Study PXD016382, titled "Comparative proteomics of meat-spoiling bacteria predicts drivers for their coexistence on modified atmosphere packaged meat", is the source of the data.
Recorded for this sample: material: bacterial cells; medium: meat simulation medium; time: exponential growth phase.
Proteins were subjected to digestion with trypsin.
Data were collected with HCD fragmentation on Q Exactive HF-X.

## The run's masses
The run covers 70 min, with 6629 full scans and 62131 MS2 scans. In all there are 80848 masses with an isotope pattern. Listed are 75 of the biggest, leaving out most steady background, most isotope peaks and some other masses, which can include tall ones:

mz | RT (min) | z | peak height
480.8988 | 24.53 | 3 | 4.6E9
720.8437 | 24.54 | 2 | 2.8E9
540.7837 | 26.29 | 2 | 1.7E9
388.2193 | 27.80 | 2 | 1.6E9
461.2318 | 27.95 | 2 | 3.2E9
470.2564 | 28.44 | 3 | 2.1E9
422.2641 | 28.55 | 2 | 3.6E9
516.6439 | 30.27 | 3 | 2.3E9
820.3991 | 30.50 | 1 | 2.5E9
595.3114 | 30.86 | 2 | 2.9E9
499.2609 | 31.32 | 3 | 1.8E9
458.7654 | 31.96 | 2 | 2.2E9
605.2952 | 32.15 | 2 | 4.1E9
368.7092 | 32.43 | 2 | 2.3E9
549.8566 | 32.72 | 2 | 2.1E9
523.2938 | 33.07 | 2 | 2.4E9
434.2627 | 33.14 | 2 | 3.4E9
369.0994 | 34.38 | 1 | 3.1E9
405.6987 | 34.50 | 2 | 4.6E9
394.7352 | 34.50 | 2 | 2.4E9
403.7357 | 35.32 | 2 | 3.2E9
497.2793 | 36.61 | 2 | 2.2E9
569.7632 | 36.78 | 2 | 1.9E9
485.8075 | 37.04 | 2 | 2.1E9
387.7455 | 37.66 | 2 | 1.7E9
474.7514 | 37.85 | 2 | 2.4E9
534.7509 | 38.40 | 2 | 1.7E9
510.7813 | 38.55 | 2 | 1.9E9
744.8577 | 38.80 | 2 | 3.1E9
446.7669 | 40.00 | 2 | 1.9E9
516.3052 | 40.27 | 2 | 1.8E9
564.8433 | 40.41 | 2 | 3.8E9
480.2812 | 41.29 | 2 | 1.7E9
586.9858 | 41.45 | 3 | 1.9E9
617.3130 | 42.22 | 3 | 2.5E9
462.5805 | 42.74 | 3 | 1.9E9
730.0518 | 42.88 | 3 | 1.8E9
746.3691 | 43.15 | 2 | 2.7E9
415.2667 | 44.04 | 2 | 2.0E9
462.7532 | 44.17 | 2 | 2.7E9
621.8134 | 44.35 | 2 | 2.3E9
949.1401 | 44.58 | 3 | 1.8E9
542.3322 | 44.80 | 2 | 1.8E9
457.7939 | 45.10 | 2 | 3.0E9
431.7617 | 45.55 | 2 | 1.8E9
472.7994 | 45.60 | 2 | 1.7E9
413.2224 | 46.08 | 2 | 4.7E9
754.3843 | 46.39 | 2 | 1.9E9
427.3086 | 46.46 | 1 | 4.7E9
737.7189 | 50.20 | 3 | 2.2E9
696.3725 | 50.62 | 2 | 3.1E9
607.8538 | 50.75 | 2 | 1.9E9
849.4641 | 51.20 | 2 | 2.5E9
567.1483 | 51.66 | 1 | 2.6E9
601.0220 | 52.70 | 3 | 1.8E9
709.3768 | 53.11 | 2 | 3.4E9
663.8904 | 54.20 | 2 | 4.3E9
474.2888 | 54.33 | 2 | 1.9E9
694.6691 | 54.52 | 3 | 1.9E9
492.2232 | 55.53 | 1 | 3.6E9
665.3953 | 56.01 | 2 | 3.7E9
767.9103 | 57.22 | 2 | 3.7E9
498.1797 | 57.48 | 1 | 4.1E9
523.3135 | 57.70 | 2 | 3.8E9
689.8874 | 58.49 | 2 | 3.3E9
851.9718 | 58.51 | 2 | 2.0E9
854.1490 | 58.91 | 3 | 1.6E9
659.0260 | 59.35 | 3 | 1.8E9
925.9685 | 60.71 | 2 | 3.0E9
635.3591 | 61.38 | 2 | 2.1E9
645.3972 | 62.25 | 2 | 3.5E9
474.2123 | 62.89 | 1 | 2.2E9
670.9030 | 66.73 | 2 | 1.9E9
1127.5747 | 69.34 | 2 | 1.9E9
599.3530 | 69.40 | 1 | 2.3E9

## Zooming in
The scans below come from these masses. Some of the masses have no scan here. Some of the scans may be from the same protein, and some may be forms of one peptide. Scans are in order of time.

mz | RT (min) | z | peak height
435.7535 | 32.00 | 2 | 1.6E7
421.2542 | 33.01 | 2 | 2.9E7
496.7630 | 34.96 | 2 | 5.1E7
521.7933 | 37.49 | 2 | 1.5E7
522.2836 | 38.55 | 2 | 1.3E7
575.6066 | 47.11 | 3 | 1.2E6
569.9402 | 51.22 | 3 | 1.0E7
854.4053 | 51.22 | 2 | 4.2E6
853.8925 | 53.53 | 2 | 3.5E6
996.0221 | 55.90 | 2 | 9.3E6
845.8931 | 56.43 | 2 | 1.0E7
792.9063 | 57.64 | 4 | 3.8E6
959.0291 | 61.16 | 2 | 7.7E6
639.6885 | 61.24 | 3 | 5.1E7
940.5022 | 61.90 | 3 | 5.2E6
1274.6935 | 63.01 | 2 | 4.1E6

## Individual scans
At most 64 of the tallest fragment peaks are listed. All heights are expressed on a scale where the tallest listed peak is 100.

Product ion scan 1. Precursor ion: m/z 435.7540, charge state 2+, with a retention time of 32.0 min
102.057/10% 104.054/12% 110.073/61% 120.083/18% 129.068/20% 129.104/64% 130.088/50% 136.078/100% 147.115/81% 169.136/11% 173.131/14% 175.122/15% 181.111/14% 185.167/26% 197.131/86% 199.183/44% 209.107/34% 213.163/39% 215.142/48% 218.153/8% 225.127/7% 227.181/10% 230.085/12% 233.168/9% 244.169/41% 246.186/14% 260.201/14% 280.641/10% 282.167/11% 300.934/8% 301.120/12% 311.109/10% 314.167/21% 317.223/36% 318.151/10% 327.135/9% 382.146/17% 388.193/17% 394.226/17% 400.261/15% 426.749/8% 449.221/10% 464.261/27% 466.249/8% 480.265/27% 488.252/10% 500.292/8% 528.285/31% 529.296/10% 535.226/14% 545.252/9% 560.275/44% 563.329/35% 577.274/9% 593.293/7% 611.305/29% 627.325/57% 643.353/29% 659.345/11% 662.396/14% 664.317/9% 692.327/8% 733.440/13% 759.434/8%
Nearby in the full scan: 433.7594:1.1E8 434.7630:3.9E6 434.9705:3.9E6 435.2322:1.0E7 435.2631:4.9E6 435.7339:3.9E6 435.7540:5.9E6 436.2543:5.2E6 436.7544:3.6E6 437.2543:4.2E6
Putative peptide: HATGIMLK (0.99)
Source protein: 3-oxoacyl-[acyl-carrier-protein] reductase (fabG, A0AAW9JX69)
Annotated peaks: 147.115 [y(1)]; 129.104 [y(1)-H2O]; 110.073 [Imm-H]; 130.088 [y(1)-NH3]; 209.107 [b(2)]; 611.305 [b(6)]; 480.265 [b(5)]; 260.201 [y(2)]; 662.396 [y(6)]; 181.111 [a(2)]; 733.440 [y(7)]; 104.054 [Imm-M]; 426.749 [precursor-H2O(2+)]; 593.293 [b(6)-H2O]

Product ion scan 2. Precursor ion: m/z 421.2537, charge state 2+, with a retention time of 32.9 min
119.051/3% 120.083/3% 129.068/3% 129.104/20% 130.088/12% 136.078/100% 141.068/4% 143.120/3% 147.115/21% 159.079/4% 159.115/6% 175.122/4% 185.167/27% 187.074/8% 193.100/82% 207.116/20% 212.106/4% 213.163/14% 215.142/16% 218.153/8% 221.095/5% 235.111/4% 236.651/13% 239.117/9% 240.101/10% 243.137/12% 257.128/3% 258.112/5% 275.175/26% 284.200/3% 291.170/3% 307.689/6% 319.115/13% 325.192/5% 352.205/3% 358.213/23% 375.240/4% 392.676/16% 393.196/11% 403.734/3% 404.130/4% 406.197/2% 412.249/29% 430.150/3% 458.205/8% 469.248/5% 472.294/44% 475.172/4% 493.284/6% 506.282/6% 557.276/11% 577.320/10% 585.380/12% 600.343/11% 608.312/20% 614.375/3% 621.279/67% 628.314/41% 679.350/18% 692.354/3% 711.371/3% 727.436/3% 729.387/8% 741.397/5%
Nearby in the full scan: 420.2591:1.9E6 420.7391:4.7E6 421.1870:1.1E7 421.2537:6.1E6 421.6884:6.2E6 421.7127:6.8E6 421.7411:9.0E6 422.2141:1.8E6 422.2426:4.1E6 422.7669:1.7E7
Putative peptide: QQIPLSR (0.98)
Source protein: 3-oxoacyl-[acyl-carrier-protein] reductase (fabG, A0AAW9JX69)
Annotated peaks: 472.294 [y(4)]; 412.249 [precursor-H2O(2+)]; 358.213 [y(3)-NH3]; 236.651 [y(4)(2+)]; 585.380 [y(5)]; 240.101 [b(2)-NH3]; 239.117 [b(2)-H2O]; 175.122 [y(1)]; 375.240 [y(3)]; 257.128 [b(2)]; 352.205 [b(3)-H2O]
Probable second peptide in the scan: YADAFGAK, charge 2, m/z 421.71; its peaks: 147.115 [y(1)]; 218.153 [y(2)]; 235.111 [b(2)]; 275.175 [y(3)]; 493.284 [y(5)]; 608.312 [y(6)]; 679.350 [y(7)]

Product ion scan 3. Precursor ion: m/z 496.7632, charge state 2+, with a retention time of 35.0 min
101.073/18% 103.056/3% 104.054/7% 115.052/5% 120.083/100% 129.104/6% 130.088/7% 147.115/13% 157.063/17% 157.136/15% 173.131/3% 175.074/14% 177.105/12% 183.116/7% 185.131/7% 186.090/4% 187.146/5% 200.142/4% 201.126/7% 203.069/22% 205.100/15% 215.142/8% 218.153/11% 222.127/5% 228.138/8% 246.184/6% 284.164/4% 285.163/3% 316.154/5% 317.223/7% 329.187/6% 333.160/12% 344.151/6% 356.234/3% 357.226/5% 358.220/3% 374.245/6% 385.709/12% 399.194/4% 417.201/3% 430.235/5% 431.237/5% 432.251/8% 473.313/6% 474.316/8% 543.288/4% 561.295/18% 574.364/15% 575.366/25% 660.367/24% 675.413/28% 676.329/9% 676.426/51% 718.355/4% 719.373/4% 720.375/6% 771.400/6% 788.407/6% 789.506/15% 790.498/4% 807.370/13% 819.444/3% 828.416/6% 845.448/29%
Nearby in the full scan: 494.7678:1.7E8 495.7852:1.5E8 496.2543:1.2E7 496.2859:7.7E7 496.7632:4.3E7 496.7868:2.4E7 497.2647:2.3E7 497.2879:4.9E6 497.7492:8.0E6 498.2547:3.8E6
Putative peptide: FGQVEDVAK (0.99)
Source protein: 3-oxoacyl-[acyl-carrier-protein] reductase (fabG, A0AAW9JX69)
Annotated peaks: 120.083 [Imm-F]; 845.448 [y(8)]; 660.367 [y(6)]; 561.295 [y(5)]; 101.073 [Imm-Q]; 205.100 [b(2)]; 147.115 [y(1)]; 333.160 [b(3)]; 177.105 [a(2)]; 385.709 [y(7)-H2O(2+)]; 218.153 [y(2)]; 432.251 [y(4)]; 228.138 [internal-QV]; 201.126 [y(2)-NH3]; 317.223 [y(3)]; 130.088 [y(1)-NH3]; 129.104 [y(1)-H2O]; 771.400 [y(7)-NH3]; 344.151 [internal-VED]; 828.416 [y(8)-NH3]; 186.090 [internal-GQ]; 200.142 [y(2)-H2O]; 543.288 [y(5)-H2O]
Probable second peptide in the scan: SDITTVQVK, charge 2, m/z 495.79; its peaks: 203.069 [b(2)]; 246.184 [y(2)]; 316.154 [b(3)]; 374.245 [y(3)]; 417.201 [b(4)]; 473.313 [y(4)]; 574.364 [y(5)]; 675.413 [y(6)]

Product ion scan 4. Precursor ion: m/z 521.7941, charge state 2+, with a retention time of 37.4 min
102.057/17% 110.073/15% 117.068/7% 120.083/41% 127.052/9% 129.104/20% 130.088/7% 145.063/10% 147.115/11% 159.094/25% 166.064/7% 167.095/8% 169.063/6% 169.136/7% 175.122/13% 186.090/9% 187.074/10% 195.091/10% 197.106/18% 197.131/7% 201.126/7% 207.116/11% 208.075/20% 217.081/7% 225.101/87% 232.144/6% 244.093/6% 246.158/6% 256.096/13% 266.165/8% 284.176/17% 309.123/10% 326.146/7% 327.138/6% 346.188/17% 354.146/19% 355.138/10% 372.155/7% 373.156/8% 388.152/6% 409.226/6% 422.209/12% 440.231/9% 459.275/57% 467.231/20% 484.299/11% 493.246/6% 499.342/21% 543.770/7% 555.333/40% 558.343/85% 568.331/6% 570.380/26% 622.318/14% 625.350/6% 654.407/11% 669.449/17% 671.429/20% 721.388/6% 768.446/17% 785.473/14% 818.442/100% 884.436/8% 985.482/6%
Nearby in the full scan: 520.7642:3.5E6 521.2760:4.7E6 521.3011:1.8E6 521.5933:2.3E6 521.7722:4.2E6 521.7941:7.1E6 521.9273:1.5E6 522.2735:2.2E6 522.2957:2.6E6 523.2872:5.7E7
Putative peptide: EGANIVLNGR (0.99)
Source protein: 3-oxoacyl-[acyl-carrier-protein] reductase (fabG, A0AAW9JX69)
Annotated peaks: 558.343 [y(5)]; 459.275 [y(4)]; 467.231 [b(5)-H2O]; 671.429 [y(6)]; 354.146 [b(4)-H2O]; 102.057 [a(1)]; 768.446 [y(7)-NH3]; 346.188 [y(3)]; 785.473 [y(7)]; 175.122 [y(1)]; 654.407 [y(6)-NH3]; 187.074 [b(2)]; 372.155 [b(4)]; 232.144 [y(2)]; 169.063 [b(2)-H2O]

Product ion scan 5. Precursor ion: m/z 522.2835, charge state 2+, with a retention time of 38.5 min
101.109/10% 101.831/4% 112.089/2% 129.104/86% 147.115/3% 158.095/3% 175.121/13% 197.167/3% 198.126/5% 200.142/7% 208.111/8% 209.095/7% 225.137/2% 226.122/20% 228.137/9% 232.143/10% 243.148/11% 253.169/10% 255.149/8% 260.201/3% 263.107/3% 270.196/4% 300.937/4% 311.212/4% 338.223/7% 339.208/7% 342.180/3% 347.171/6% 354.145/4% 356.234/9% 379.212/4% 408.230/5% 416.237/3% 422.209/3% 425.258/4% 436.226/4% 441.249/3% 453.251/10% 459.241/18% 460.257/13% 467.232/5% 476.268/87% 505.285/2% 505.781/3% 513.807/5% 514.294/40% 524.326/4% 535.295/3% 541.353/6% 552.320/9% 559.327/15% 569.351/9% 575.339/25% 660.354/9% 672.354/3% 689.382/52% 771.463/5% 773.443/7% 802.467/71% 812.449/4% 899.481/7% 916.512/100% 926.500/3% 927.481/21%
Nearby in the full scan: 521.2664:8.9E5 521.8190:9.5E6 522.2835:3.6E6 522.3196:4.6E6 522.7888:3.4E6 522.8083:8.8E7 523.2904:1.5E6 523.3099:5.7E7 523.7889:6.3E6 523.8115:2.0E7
Compared with scan 4, this peptide measures about 0.98 Da heavier. Shared peaks include that scan's y(1) and y(2). Shifted by that mass: scan 4's y(3) to 347.171, y(4) to 460.257, y(5) to 559.327.
Putative peptide: EGANIVLN[+0.9840]GR (0.75)
Source protein: 3-oxoacyl-[acyl-carrier-protein] reductase (fabG, A0AAW9JX69), if the peptide is right
Annotated peaks: 559.327 [y(5)]; 175.121 [y(1)]; 460.257 [y(4)]; 232.143 [y(2)]; 347.171 [y(3)]; 467.232 [b(5)-H2O]; 354.145 [b(4)-H2O]; 158.095 [y(1)-NH3]; 112.089 [Imm-R-NH3]

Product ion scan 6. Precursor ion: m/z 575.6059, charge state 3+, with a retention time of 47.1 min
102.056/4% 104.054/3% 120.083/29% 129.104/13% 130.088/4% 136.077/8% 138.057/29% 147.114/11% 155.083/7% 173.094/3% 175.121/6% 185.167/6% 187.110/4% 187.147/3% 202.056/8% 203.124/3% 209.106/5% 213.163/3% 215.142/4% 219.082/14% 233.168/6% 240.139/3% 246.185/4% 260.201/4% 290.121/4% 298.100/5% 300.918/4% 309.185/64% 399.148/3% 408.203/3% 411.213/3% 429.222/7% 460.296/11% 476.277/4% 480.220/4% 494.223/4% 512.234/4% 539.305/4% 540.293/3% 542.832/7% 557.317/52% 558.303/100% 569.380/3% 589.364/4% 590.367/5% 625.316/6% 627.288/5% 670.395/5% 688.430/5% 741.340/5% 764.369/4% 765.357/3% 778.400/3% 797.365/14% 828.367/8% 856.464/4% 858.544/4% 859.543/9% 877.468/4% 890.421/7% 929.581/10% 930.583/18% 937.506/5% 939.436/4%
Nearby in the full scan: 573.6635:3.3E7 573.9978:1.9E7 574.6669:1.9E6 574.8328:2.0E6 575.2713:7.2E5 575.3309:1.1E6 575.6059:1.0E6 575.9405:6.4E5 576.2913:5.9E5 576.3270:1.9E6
Putative peptide: C[+57.0215]HTILGDVSNFDM[+15.9949]AK with an M+1 precursor (0.98)
Source protein: 3-oxoacyl-[acyl-carrier-protein] reductase (fabG, A0AAW9JX69)
Annotated peaks: 120.083 [Imm-F]; 797.365 [b(7)]; 129.104 [y(1)-H2O]; 147.114 [y(1)]; 828.367 [y(7)]; 625.316 [b(5)]; 627.288 [y(5)]; 298.100 [b(2)]; 512.234 [b(4)]; 480.220 [y(4)]; 130.088 [y(1)-NH3]; 494.223 [b(4)-H2O]; 764.369 [y(7)-CH4SO]; 399.148 [b(3)]; 104.054 [Imm-M]

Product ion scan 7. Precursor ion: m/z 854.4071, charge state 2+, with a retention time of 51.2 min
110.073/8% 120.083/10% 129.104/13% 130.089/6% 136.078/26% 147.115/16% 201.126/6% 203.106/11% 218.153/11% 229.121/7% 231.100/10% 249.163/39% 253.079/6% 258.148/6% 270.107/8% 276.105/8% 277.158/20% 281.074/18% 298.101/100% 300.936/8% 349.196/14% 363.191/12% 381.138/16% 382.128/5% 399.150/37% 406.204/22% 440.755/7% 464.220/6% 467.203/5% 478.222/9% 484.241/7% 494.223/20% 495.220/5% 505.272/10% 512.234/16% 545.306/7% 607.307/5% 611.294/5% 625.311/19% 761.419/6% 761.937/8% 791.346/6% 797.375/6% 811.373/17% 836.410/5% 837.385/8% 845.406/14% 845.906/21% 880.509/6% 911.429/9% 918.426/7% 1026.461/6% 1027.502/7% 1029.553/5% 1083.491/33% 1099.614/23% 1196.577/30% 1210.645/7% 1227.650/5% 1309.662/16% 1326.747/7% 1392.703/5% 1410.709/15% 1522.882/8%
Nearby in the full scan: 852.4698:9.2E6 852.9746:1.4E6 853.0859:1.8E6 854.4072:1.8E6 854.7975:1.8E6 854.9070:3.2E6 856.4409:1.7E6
Putative peptide: C[+57.0215]HTILGDVSNFDMAK (0.99)
Source protein: 3-oxoacyl-[acyl-carrier-protein] reductase (fabG, A0AAW9JX69)
Annotated peaks: 298.101 [b(2)]; 399.150 [b(3)]; 1083.491 [y(10)]; 1196.577 [y(11)]; 845.906 [precursor-H2O(2+) 13C]; 494.223 [b(4)-H2O]; 381.138 [b(3)-H2O]; 1309.662 [y(12)]; 147.115 [y(1)]; 512.234 [b(4)]; 1410.709 [y(13)]; 845.406 [precursor-H2O(2+)]; 349.196 [y(3)]; 129.104 [y(1)-H2O]; 218.153 [y(2)]; 120.083 [Imm-F]; 110.073 [Imm-H]; 270.107 [a(2)]; 484.241 [a(4)]; 130.089 [y(1)-NH3]; 464.220 [y(4)]; 797.375 [b(7)]; 1026.461 [y(9)]; 201.126 [y(2)-NH3]; 611.294 [y(5)]; 1392.703 [y(13)-H2O]; 607.307 [b(5)-H2O]
Probable second peptide in the scan: YIEVVGTYNPVVQPAAVKVEEEK, charge 3, m/z 854.47; its peaks: 277.158 [b(2)]; 406.204 [b(3)]; 505.272 [b(4)]; 761.419 [y(6)]; 1099.614 [y(10)]; 1326.747 [y(12)]

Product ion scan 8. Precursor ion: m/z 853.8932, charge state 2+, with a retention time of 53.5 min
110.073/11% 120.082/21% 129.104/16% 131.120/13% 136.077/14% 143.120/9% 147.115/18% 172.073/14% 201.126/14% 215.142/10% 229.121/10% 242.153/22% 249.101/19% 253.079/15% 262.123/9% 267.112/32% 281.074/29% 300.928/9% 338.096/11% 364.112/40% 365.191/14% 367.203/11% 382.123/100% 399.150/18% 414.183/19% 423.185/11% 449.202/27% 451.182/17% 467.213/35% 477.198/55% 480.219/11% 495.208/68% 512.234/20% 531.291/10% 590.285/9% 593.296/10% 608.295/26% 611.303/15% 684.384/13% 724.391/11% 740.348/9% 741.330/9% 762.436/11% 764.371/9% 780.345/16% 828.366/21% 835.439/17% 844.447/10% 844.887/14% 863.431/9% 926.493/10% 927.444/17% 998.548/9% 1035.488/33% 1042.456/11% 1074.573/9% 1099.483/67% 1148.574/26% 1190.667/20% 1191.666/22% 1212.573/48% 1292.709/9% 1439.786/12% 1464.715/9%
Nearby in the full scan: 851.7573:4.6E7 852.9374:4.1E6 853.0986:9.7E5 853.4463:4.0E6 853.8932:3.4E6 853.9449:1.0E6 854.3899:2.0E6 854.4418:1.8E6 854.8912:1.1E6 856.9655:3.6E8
Putative peptide: C[+39.9949]HTILGDVSNFDM[+15.9949]AK (0.75)
Source protein: 3-oxoacyl-[acyl-carrier-protein] reductase (fabG, A0AAW9JX69), if the peptide is right
Annotated peaks: 382.123 [b(3)]; 495.208 [b(4)]; 1099.483 [y(10)]; 477.198 [b(4)-H2O]; 1212.573 [y(11)]; 364.112 [b(3)-H2O]; 467.213 [a(4)]; 1035.488 [y(10)-CH4SO]; 281.074 [b(2)]; 608.295 [b(5)]; 1148.574 [y(11)-CH4SO]; 828.366 [y(7)]; 120.082 [Imm-F]; 147.115 [y(1)]; 927.444 [y(8)]; 780.345 [b(7)]; 129.104 [y(1)-H2O]; 253.079 [a(2)]; 365.191 [y(3)]; 201.126 [y(2)-NH3]; 844.887 [precursor-H2O(2+)]; 480.219 [y(4)]; 110.073 [Imm-H]; 1042.456 [y(9)]; 215.142 [internal-TI]; 741.330 [y(6)]; 764.371 [y(7)-CH4SO]; 262.123 [internal-NF]; 590.285 [b(5)-H2O]

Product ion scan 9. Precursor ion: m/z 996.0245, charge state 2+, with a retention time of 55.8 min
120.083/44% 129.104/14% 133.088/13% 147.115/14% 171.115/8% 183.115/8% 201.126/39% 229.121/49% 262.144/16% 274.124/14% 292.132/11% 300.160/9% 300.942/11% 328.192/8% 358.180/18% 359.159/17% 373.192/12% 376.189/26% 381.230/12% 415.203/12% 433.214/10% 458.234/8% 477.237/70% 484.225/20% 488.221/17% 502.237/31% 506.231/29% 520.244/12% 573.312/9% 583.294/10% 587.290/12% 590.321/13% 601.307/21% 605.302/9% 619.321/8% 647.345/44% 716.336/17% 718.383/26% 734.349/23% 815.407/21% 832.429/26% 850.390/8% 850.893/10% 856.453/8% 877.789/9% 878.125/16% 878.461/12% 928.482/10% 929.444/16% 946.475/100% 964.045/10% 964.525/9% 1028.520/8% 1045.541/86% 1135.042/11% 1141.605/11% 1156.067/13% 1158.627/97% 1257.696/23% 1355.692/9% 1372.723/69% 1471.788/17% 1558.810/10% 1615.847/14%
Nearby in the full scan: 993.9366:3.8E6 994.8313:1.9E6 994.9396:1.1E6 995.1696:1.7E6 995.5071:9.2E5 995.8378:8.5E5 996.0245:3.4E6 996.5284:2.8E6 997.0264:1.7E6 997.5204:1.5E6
Putative peptide: EVFGSVDVLVNNAGITNDK (0.99)
Source protein: 3-oxoacyl-[acyl-carrier-protein] reductase (fabG, A0AAW9JX69)
Annotated peaks: 946.475 [y(9)]; 1158.627 [y(11)]; 1045.541 [y(10)]; 477.237 [y(4)]; 1372.723 [y(13)]; 229.121 [b(2)]; 647.345 [y(6)]; 120.083 [Imm-F]; 201.126 [a(2)]; 502.237 [b(5)-H2O]; 832.429 [y(8)]; 718.383 [y(7)]; 376.189 [b(3)]; 1257.696 [y(12)]; 734.349 [b(7)]; 601.307 [b(6)-H2O]; 815.407 [b(8)-H2O]; 358.180 [b(3)-H2O]; 1471.788 [y(14)]; 359.159 [y(3)-NH3]; 716.336 [b(7)-H2O]; 929.444 [y(9)-NH3]; 262.144 [y(2)]; 1615.847 [b(16)]; 147.115 [y(1)]; 129.104 [y(1)-H2O]; 274.124 [internal-FGS-H2O]; 590.321 [y(5)]; 415.203 [b(4)-H2O]; 520.244 [b(5)]; 292.132 [internal-FGS]; 1141.605 [b(11)-H2O]; 1558.810 [y(15)]; 433.214 [b(4)]; 928.482 [b(9)-H2O]; 1355.692 [y(13)-NH3]; 619.321 [b(6)]; 328.192 [internal-DVL]; 1028.520 [y(10)-NH3]; 171.115 [internal-GI]

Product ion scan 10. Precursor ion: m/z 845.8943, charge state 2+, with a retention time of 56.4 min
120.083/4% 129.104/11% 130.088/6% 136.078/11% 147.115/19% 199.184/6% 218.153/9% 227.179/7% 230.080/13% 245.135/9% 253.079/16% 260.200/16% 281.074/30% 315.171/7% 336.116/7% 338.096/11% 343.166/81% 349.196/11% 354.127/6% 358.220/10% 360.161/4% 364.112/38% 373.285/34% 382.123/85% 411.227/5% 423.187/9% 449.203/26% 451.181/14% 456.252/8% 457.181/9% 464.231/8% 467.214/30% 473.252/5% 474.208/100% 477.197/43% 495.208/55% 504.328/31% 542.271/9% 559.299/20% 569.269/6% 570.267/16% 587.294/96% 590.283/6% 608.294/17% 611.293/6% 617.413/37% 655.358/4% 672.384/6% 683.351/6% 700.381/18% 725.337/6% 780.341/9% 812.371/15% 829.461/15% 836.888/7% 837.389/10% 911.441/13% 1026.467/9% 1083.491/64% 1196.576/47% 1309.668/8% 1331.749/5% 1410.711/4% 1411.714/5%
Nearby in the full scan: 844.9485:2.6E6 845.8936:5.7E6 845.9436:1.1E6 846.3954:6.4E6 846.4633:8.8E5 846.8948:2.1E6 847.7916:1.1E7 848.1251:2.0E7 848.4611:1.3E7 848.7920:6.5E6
Relative to scan 7, the neutral mass is about 17.03 Da lighter. The peaks in common include scan 7's y(2), y(3), y(5), y(9), y(10), y(11), y(12) and y(13). Shifted by that mass: scan 7's b(2) to 281.074, b(3) to 382.123, b(4) to 495.208, b(7) to 780.341.
Putative peptide: C[+39.9949]HTILGDVSNFDMAK (0.75)
Source protein: 3-oxoacyl-[acyl-carrier-protein] reductase (fabG, A0AAW9JX69), if the peptide is right
Annotated peaks: 382.123 [b(3)]; 1083.491 [y(10)]; 495.208 [b(4)]; 1196.576 [y(11)]; 477.197 [b(4)-H2O]; 364.112 [b(3)-H2O]; 467.214 [a(4)]; 281.074 [b(2)]; 147.115 [y(1)]; 608.294 [b(5)]; 253.079 [a(2)]; 812.371 [y(7)]; 911.441 [y(8)]; 129.104 [y(1)-H2O]; 349.196 [y(3)]; 837.389 [precursor-H2O(2+) 13C]; 780.341 [b(7)]; 1026.467 [y(9)]; 218.153 [y(2)]; 1309.668 [y(12)]; 836.888 [precursor-H2O(2+)]; 227.179 [internal-IL]; 354.127 [a(3)]; 611.293 [y(5)]; 130.088 [y(1)-NH3]; 725.337 [y(6)]; 199.184 [internal-IL-CO]; 590.283 [b(5)-H2O]; 1411.714 [y(13) 13C]; 1410.711 [y(13)]; 120.083 [Imm-F]

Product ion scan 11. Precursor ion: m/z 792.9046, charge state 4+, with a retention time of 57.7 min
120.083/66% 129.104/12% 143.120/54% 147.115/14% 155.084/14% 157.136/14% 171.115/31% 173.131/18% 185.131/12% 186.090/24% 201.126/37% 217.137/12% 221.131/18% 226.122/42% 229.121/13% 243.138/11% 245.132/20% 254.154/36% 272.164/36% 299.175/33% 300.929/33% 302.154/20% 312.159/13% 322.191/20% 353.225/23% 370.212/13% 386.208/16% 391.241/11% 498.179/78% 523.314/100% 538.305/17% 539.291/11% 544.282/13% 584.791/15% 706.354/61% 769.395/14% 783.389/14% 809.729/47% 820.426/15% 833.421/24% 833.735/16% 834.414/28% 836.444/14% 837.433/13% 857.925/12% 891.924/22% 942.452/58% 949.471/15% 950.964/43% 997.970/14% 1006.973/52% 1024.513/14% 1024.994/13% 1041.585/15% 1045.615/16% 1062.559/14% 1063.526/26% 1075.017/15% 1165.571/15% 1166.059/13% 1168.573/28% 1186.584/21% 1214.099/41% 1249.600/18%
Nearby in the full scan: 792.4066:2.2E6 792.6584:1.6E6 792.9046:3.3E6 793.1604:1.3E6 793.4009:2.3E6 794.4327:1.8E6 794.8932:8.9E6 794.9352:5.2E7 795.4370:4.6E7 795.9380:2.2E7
Putative peptide: GITVNAIAPGFIETDMTDELSDKNKDLMK with an M+2 precursor (0.85); GITVN[+0.9840]AIAPGFIETDMTDELSDKNKDLMK with an M+1 precursor (0.05)
The extra dalton could be deamidation or an isotope peak.
Source protein: 3-oxoacyl-[acyl-carrier-protein] reductase (fabG, A0AAW9JX69)
Annotated peaks for the first candidate: 120.083 [Imm-F]; 942.452 [y(16)(2+)]; 143.120 [a(2)]; 1006.973 [y(17)(2+)]; 809.729 [y(21)(3+)]; 226.122 [internal-APG]; 1214.099 [y(21)(2+)]; 254.154 [b(3)-H2O]; 272.164 [b(3)]; 299.175 [internal-NAI]; 171.115 [b(2)]; 834.414 [y(14)(2+)]; 1063.526 [y(18)(2+)]; 353.225 [b(4)-H2O]; 891.924 [y(15)(2+)]; 302.154 [internal-PGF]; 1249.600 [y(22)(2+)]; 538.305 [b(6)-H2O]; 386.208 [internal-TVNA]; 1041.585 [b(11)]; 1165.571 [y(20)(2+)]; 997.970 [y(17)-H2O(2+)]; 147.115 [y(1)]; 544.282 [internal-PGFIE]; 370.212 [internal-NAIA]; 129.104 [y(1)-H2O]; 539.291 [b(6)-NH3]; 391.241 [y(3)]

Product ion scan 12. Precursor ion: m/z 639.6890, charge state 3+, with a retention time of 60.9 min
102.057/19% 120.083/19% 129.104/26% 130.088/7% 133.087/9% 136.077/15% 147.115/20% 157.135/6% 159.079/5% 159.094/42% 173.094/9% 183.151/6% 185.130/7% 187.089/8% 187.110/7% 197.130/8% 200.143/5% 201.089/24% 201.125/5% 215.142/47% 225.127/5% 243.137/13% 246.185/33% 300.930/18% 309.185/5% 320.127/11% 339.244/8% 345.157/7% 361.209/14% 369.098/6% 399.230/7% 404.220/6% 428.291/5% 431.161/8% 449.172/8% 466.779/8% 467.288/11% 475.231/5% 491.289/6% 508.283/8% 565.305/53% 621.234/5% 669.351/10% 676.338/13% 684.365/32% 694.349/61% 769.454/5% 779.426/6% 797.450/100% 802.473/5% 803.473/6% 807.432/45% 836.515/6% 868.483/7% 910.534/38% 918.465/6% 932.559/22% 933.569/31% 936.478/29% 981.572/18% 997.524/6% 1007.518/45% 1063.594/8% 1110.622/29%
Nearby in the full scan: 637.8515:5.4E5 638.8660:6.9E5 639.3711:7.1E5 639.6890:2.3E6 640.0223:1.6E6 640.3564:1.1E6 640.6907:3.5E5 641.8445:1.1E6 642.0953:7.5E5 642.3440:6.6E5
Putative peptide: KPISEELIAEIEGFDVK (0.99)
Source protein: 3-oxoacyl-[acyl-carrier-protein] reductase (fabG, A0AAW9JX69)
Annotated peaks: 797.450 [b(7)]; 694.349 [y(6)]; 565.305 [y(5)]; 215.142 [internal-EL-CO]; 1007.518 [y(9)]; 807.432 [y(7)]; 910.534 [b(8)]; 246.185 [y(2)]; 684.365 [b(6)]; 1110.622 [b(10)]; 936.478 [y(8)]; 129.104 [y(1)-H2O]; 201.089 [internal-AE]; 147.115 [y(1)]; 102.057 [Imm-E]; 120.083 [Imm-F]; 981.572 [b(9)]; 361.209 [y(3)]; 243.137 [internal-EL]; 676.338 [y(6)-H2O]; 320.127 [internal-GFD]; 669.351 [internal-PISEEL]; 173.094 [internal-AE-CO]; 449.172 [internal-EGFD]; 339.244 [b(3)]; 508.283 [y(4)]; 399.230 [b(7)(2+)]; 130.088 [y(1)-NH3]; 185.130 [internal-IA]; 404.220 [y(7)(2+)]; 491.289 [b(9)(2+)]; 918.465 [y(8)-H2O]; 157.135 [internal-IA-CO]; 201.125 [internal-IS]; 769.454 [a(7)]; 225.127 [internal-EL-H2O]

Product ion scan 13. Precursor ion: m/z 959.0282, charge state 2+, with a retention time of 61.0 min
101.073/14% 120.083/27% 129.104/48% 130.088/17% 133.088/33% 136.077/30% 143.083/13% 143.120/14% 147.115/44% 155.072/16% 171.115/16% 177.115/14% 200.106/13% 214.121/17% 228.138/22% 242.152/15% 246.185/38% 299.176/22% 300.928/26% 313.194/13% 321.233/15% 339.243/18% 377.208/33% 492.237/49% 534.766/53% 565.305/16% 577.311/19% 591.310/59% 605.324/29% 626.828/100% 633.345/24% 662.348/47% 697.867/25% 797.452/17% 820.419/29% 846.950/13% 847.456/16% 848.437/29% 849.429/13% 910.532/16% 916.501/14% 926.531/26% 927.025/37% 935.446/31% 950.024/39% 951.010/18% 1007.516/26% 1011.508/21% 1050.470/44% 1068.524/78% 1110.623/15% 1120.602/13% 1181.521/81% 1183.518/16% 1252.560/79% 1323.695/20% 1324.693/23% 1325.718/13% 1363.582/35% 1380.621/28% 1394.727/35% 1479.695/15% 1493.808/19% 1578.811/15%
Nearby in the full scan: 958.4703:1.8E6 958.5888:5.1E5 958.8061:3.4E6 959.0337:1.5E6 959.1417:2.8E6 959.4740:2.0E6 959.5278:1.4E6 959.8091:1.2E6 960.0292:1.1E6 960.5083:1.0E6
The same neutral mass as scan 12, in a different charge state and at about the same time. Recurring here: that scan's b(3), b(7), b(8), b(10), y(1), y(2), y(5) and y(9).
Putative peptide: KPISEELIAEIEGFDVK (0.90)
Source protein: 3-oxoacyl-[acyl-carrier-protein] reductase (fabG, A0AAW9JX69)
Annotated peaks: 129.104 [y(1)-H2O]; 147.115 [y(1)]; 950.024 [precursor-H2O(2+)]; 246.185 [y(2)]; 120.083 [Imm-F]; 1007.516 [y(9)]; 339.243 [b(3)]; 130.088 [y(1)-NH3]; 797.452 [b(7)]; 565.305 [y(5)]; 910.532 [b(8)]; 1110.623 [b(10)]; 321.233 [b(3)-H2O]; 1578.811 [y(14)]; 1120.602 [y(10)]
Probable second peptide in the scan: RTDLFSQYGIAAAVQAMDDSQLDTEK, charge 3, m/z 958.47; its peaks: 377.208 [y(3)]; 492.237 [y(4)]; 605.324 [y(5)]; 633.345 [b(5)]; 820.419 [y(7)]; 848.437 [b(7)]; 935.446 [y(8)]; 1011.508 [b(8)]; 1050.470 [y(9)]; 1068.524 [b(9)]; 1181.521 [y(10)]; 1252.560 [y(11)]; 1380.621 [y(12)]; 1394.727 [b(13)]

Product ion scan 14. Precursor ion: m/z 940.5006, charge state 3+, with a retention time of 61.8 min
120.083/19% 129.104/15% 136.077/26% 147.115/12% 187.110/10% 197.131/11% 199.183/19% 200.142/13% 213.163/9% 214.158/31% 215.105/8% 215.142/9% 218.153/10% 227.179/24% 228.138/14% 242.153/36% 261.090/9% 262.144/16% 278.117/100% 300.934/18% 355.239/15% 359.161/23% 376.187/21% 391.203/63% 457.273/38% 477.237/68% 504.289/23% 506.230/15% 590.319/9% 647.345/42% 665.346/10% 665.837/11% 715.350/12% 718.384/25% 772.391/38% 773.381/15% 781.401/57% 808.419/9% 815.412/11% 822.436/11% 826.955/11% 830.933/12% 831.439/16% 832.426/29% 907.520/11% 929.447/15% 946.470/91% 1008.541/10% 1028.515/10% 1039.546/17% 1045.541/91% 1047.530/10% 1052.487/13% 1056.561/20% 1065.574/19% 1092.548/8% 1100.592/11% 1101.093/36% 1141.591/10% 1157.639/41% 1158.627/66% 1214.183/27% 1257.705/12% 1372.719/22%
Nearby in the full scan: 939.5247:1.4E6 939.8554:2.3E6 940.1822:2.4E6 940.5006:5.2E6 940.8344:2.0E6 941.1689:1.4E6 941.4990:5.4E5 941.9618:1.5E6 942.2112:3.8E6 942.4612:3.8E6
Putative peptide: QLIDETKEVFGSVDVLVNNAGITNDK with an M+1 precursor (0.99)
Source protein: 3-oxoacyl-[acyl-carrier-protein] reductase (fabG, A0AAW9JX69)
Annotated peaks: 946.470 [y(9)]; 1045.541 [y(10)]; 477.237 [y(4)]; 1158.627 [y(11)]; 391.203 [internal-VFGS]; 781.401 [b(14)(2+)]; 647.345 [y(6)]; 772.391 [b(14)-H2O(2+)]; 242.153 [b(2)]; 214.158 [a(2)]; 832.426 [y(8)]; 718.384 [y(7)]; 227.179 [internal-LI]; 359.161 [y(3)-NH3]; 504.289 [internal-KEVF]; 1372.719 [y(13)]; 376.187 [y(3)]; 1056.561 [b(9)]; 120.083 [Imm-F]; 199.183 [internal-LI-CO]; 1039.546 [b(9)-NH3]; 831.439 [b(15)(2+) 13C]; 262.144 [y(2)]; 355.239 [b(3)]; 929.447 [y(9)-NH3]; 129.104 [y(1)-H2O]; 147.115 [y(1)]; 830.933 [b(15)(2+)]; 1257.705 [y(12)]; 665.837 [b(12)-NH3(2+)]; 197.131 [internal-IT-H2O]; 665.346 [b(12)-H2O(2+)]; 187.110 [internal-SV]; 1141.591 [y(11)-NH3]; 1028.515 [y(10)-NH3]; 590.319 [y(5)]; 808.419 [y(16)(2+)]; 213.163 [internal-VL]; 215.142 [internal-IT]; 215.105 [internal-VD]

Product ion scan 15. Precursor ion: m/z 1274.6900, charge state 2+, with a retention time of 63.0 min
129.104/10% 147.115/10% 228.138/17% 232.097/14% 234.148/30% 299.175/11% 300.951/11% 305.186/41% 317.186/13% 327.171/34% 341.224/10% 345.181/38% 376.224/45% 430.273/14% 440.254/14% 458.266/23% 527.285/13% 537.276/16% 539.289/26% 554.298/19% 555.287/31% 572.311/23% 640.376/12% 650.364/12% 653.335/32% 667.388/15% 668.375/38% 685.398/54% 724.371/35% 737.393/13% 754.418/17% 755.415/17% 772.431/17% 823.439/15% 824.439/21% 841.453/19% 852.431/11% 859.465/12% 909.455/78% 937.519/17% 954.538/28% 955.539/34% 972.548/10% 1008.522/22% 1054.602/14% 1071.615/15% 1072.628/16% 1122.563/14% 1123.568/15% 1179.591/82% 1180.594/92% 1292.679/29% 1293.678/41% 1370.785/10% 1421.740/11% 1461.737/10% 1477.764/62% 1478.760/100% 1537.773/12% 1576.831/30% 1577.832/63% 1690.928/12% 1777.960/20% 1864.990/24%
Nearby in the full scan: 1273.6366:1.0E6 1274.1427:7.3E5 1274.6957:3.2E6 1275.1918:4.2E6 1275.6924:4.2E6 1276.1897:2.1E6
Putative peptide: SGSIINLSSIVGQIGNVGQANYAASK (0.99)
Source protein: 3-oxoacyl-[acyl-carrier-protein] reductase (fabG, A0AAW9JX69)
Annotated peaks: 1478.760 [y(15) 13C]; 1180.594 [y(12) 13C]; 1179.591 [y(12)]; 909.455 [y(9)]; 1477.764 [y(15)]; 685.398 [b(7)]; 376.224 [y(4)]; 305.186 [y(3)]; 1293.678 [y(13) 13C]; 668.375 [b(7)-NH3]; 345.181 [b(4)]; 724.371 [y(7)]; 327.171 [b(4)-H2O]; 955.539 [b(10)-H2O 13C]; 653.335 [y(6)]; 555.287 [b(6)-NH3]; 234.148 [y(2)]; 1576.831 [y(16)]; 1292.679 [y(13)]; 954.538 [b(10)-H2O]; 539.289 [y(5)]; 458.266 [b(5)]; 572.311 [b(6)]; 1008.522 [y(10)]; 841.453 [b(9)-H2O]; 554.298 [b(6)-H2O]; 754.418 [b(8)-H2O]; 772.431 [b(8)]; 228.138 [internal-IN]; 1123.568 [y(11) 13C]; 1071.615 [b(11)]; 667.388 [b(7)-H2O]; 430.273 [a(5)]; 1122.563 [y(11)]; 232.097 [b(3)]; 440.254 [b(5)-H2O]; 317.186 [a(4)]; 859.465 [b(9)]; 852.431 [y(8)]; 299.175 [internal-GQI]; 147.115 [y(1)]; 972.548 [b(10)]; 341.224 [internal-IIN]; 129.104 [y(1)-H2O]

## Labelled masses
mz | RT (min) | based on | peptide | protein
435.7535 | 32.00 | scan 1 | HATGIMLK | fabG
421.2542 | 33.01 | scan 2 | QQIPLSR | fabG
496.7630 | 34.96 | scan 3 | FGQVEDVAK | fabG
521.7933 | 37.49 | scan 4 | EGANIVLNGR | fabG
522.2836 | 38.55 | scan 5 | EGANIVLN[+0.9840]GR (uncertain) | fabG, if the peptide is right
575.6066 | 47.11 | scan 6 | C[+57.0215]HTILGDVSNFDM[+15.9949]AK with an M+1 precursor | fabG
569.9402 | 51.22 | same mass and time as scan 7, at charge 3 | C[+57.0215]HTILGDVSNFDMAK | fabG
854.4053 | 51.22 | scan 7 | C[+57.0215]HTILGDVSNFDMAK | fabG
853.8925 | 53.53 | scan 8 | C[+39.9949]HTILGDVSNFDM[+15.9949]AK (uncertain) | fabG, if the peptide is right
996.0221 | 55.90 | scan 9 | EVFGSVDVLVNNAGITNDK | fabG
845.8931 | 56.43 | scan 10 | C[+39.9949]HTILGDVSNFDMAK (uncertain) | fabG, if the peptide is right
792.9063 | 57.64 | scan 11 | GITVNAIAPGFIETDMTDELSDKNKDLMK with an M+2 precursor | fabG
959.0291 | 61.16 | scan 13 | KPISEELIAEIEGFDVK | fabG
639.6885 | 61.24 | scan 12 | KPISEELIAEIEGFDVK | fabG
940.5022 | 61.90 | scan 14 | QLIDETKEVFGSVDVLVNNAGITNDK with an M+1 precursor | fabG
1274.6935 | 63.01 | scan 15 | SGSIINLSSIVGQIGNVGQANYAASK | fabG

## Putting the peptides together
- Scans 1, 2, 3, 4, 6, 7, 9, 11, 12, 13, 14 and 15: 10 peptides of 3-oxoacyl-[acyl-carrier-protein] reductase (fabG, A0AAW9JX69). These scans cover residues 28-95, 122-129, 132-157 and 175-219 of its 245 residues. Scans 5, 8 and 10 may belong here too.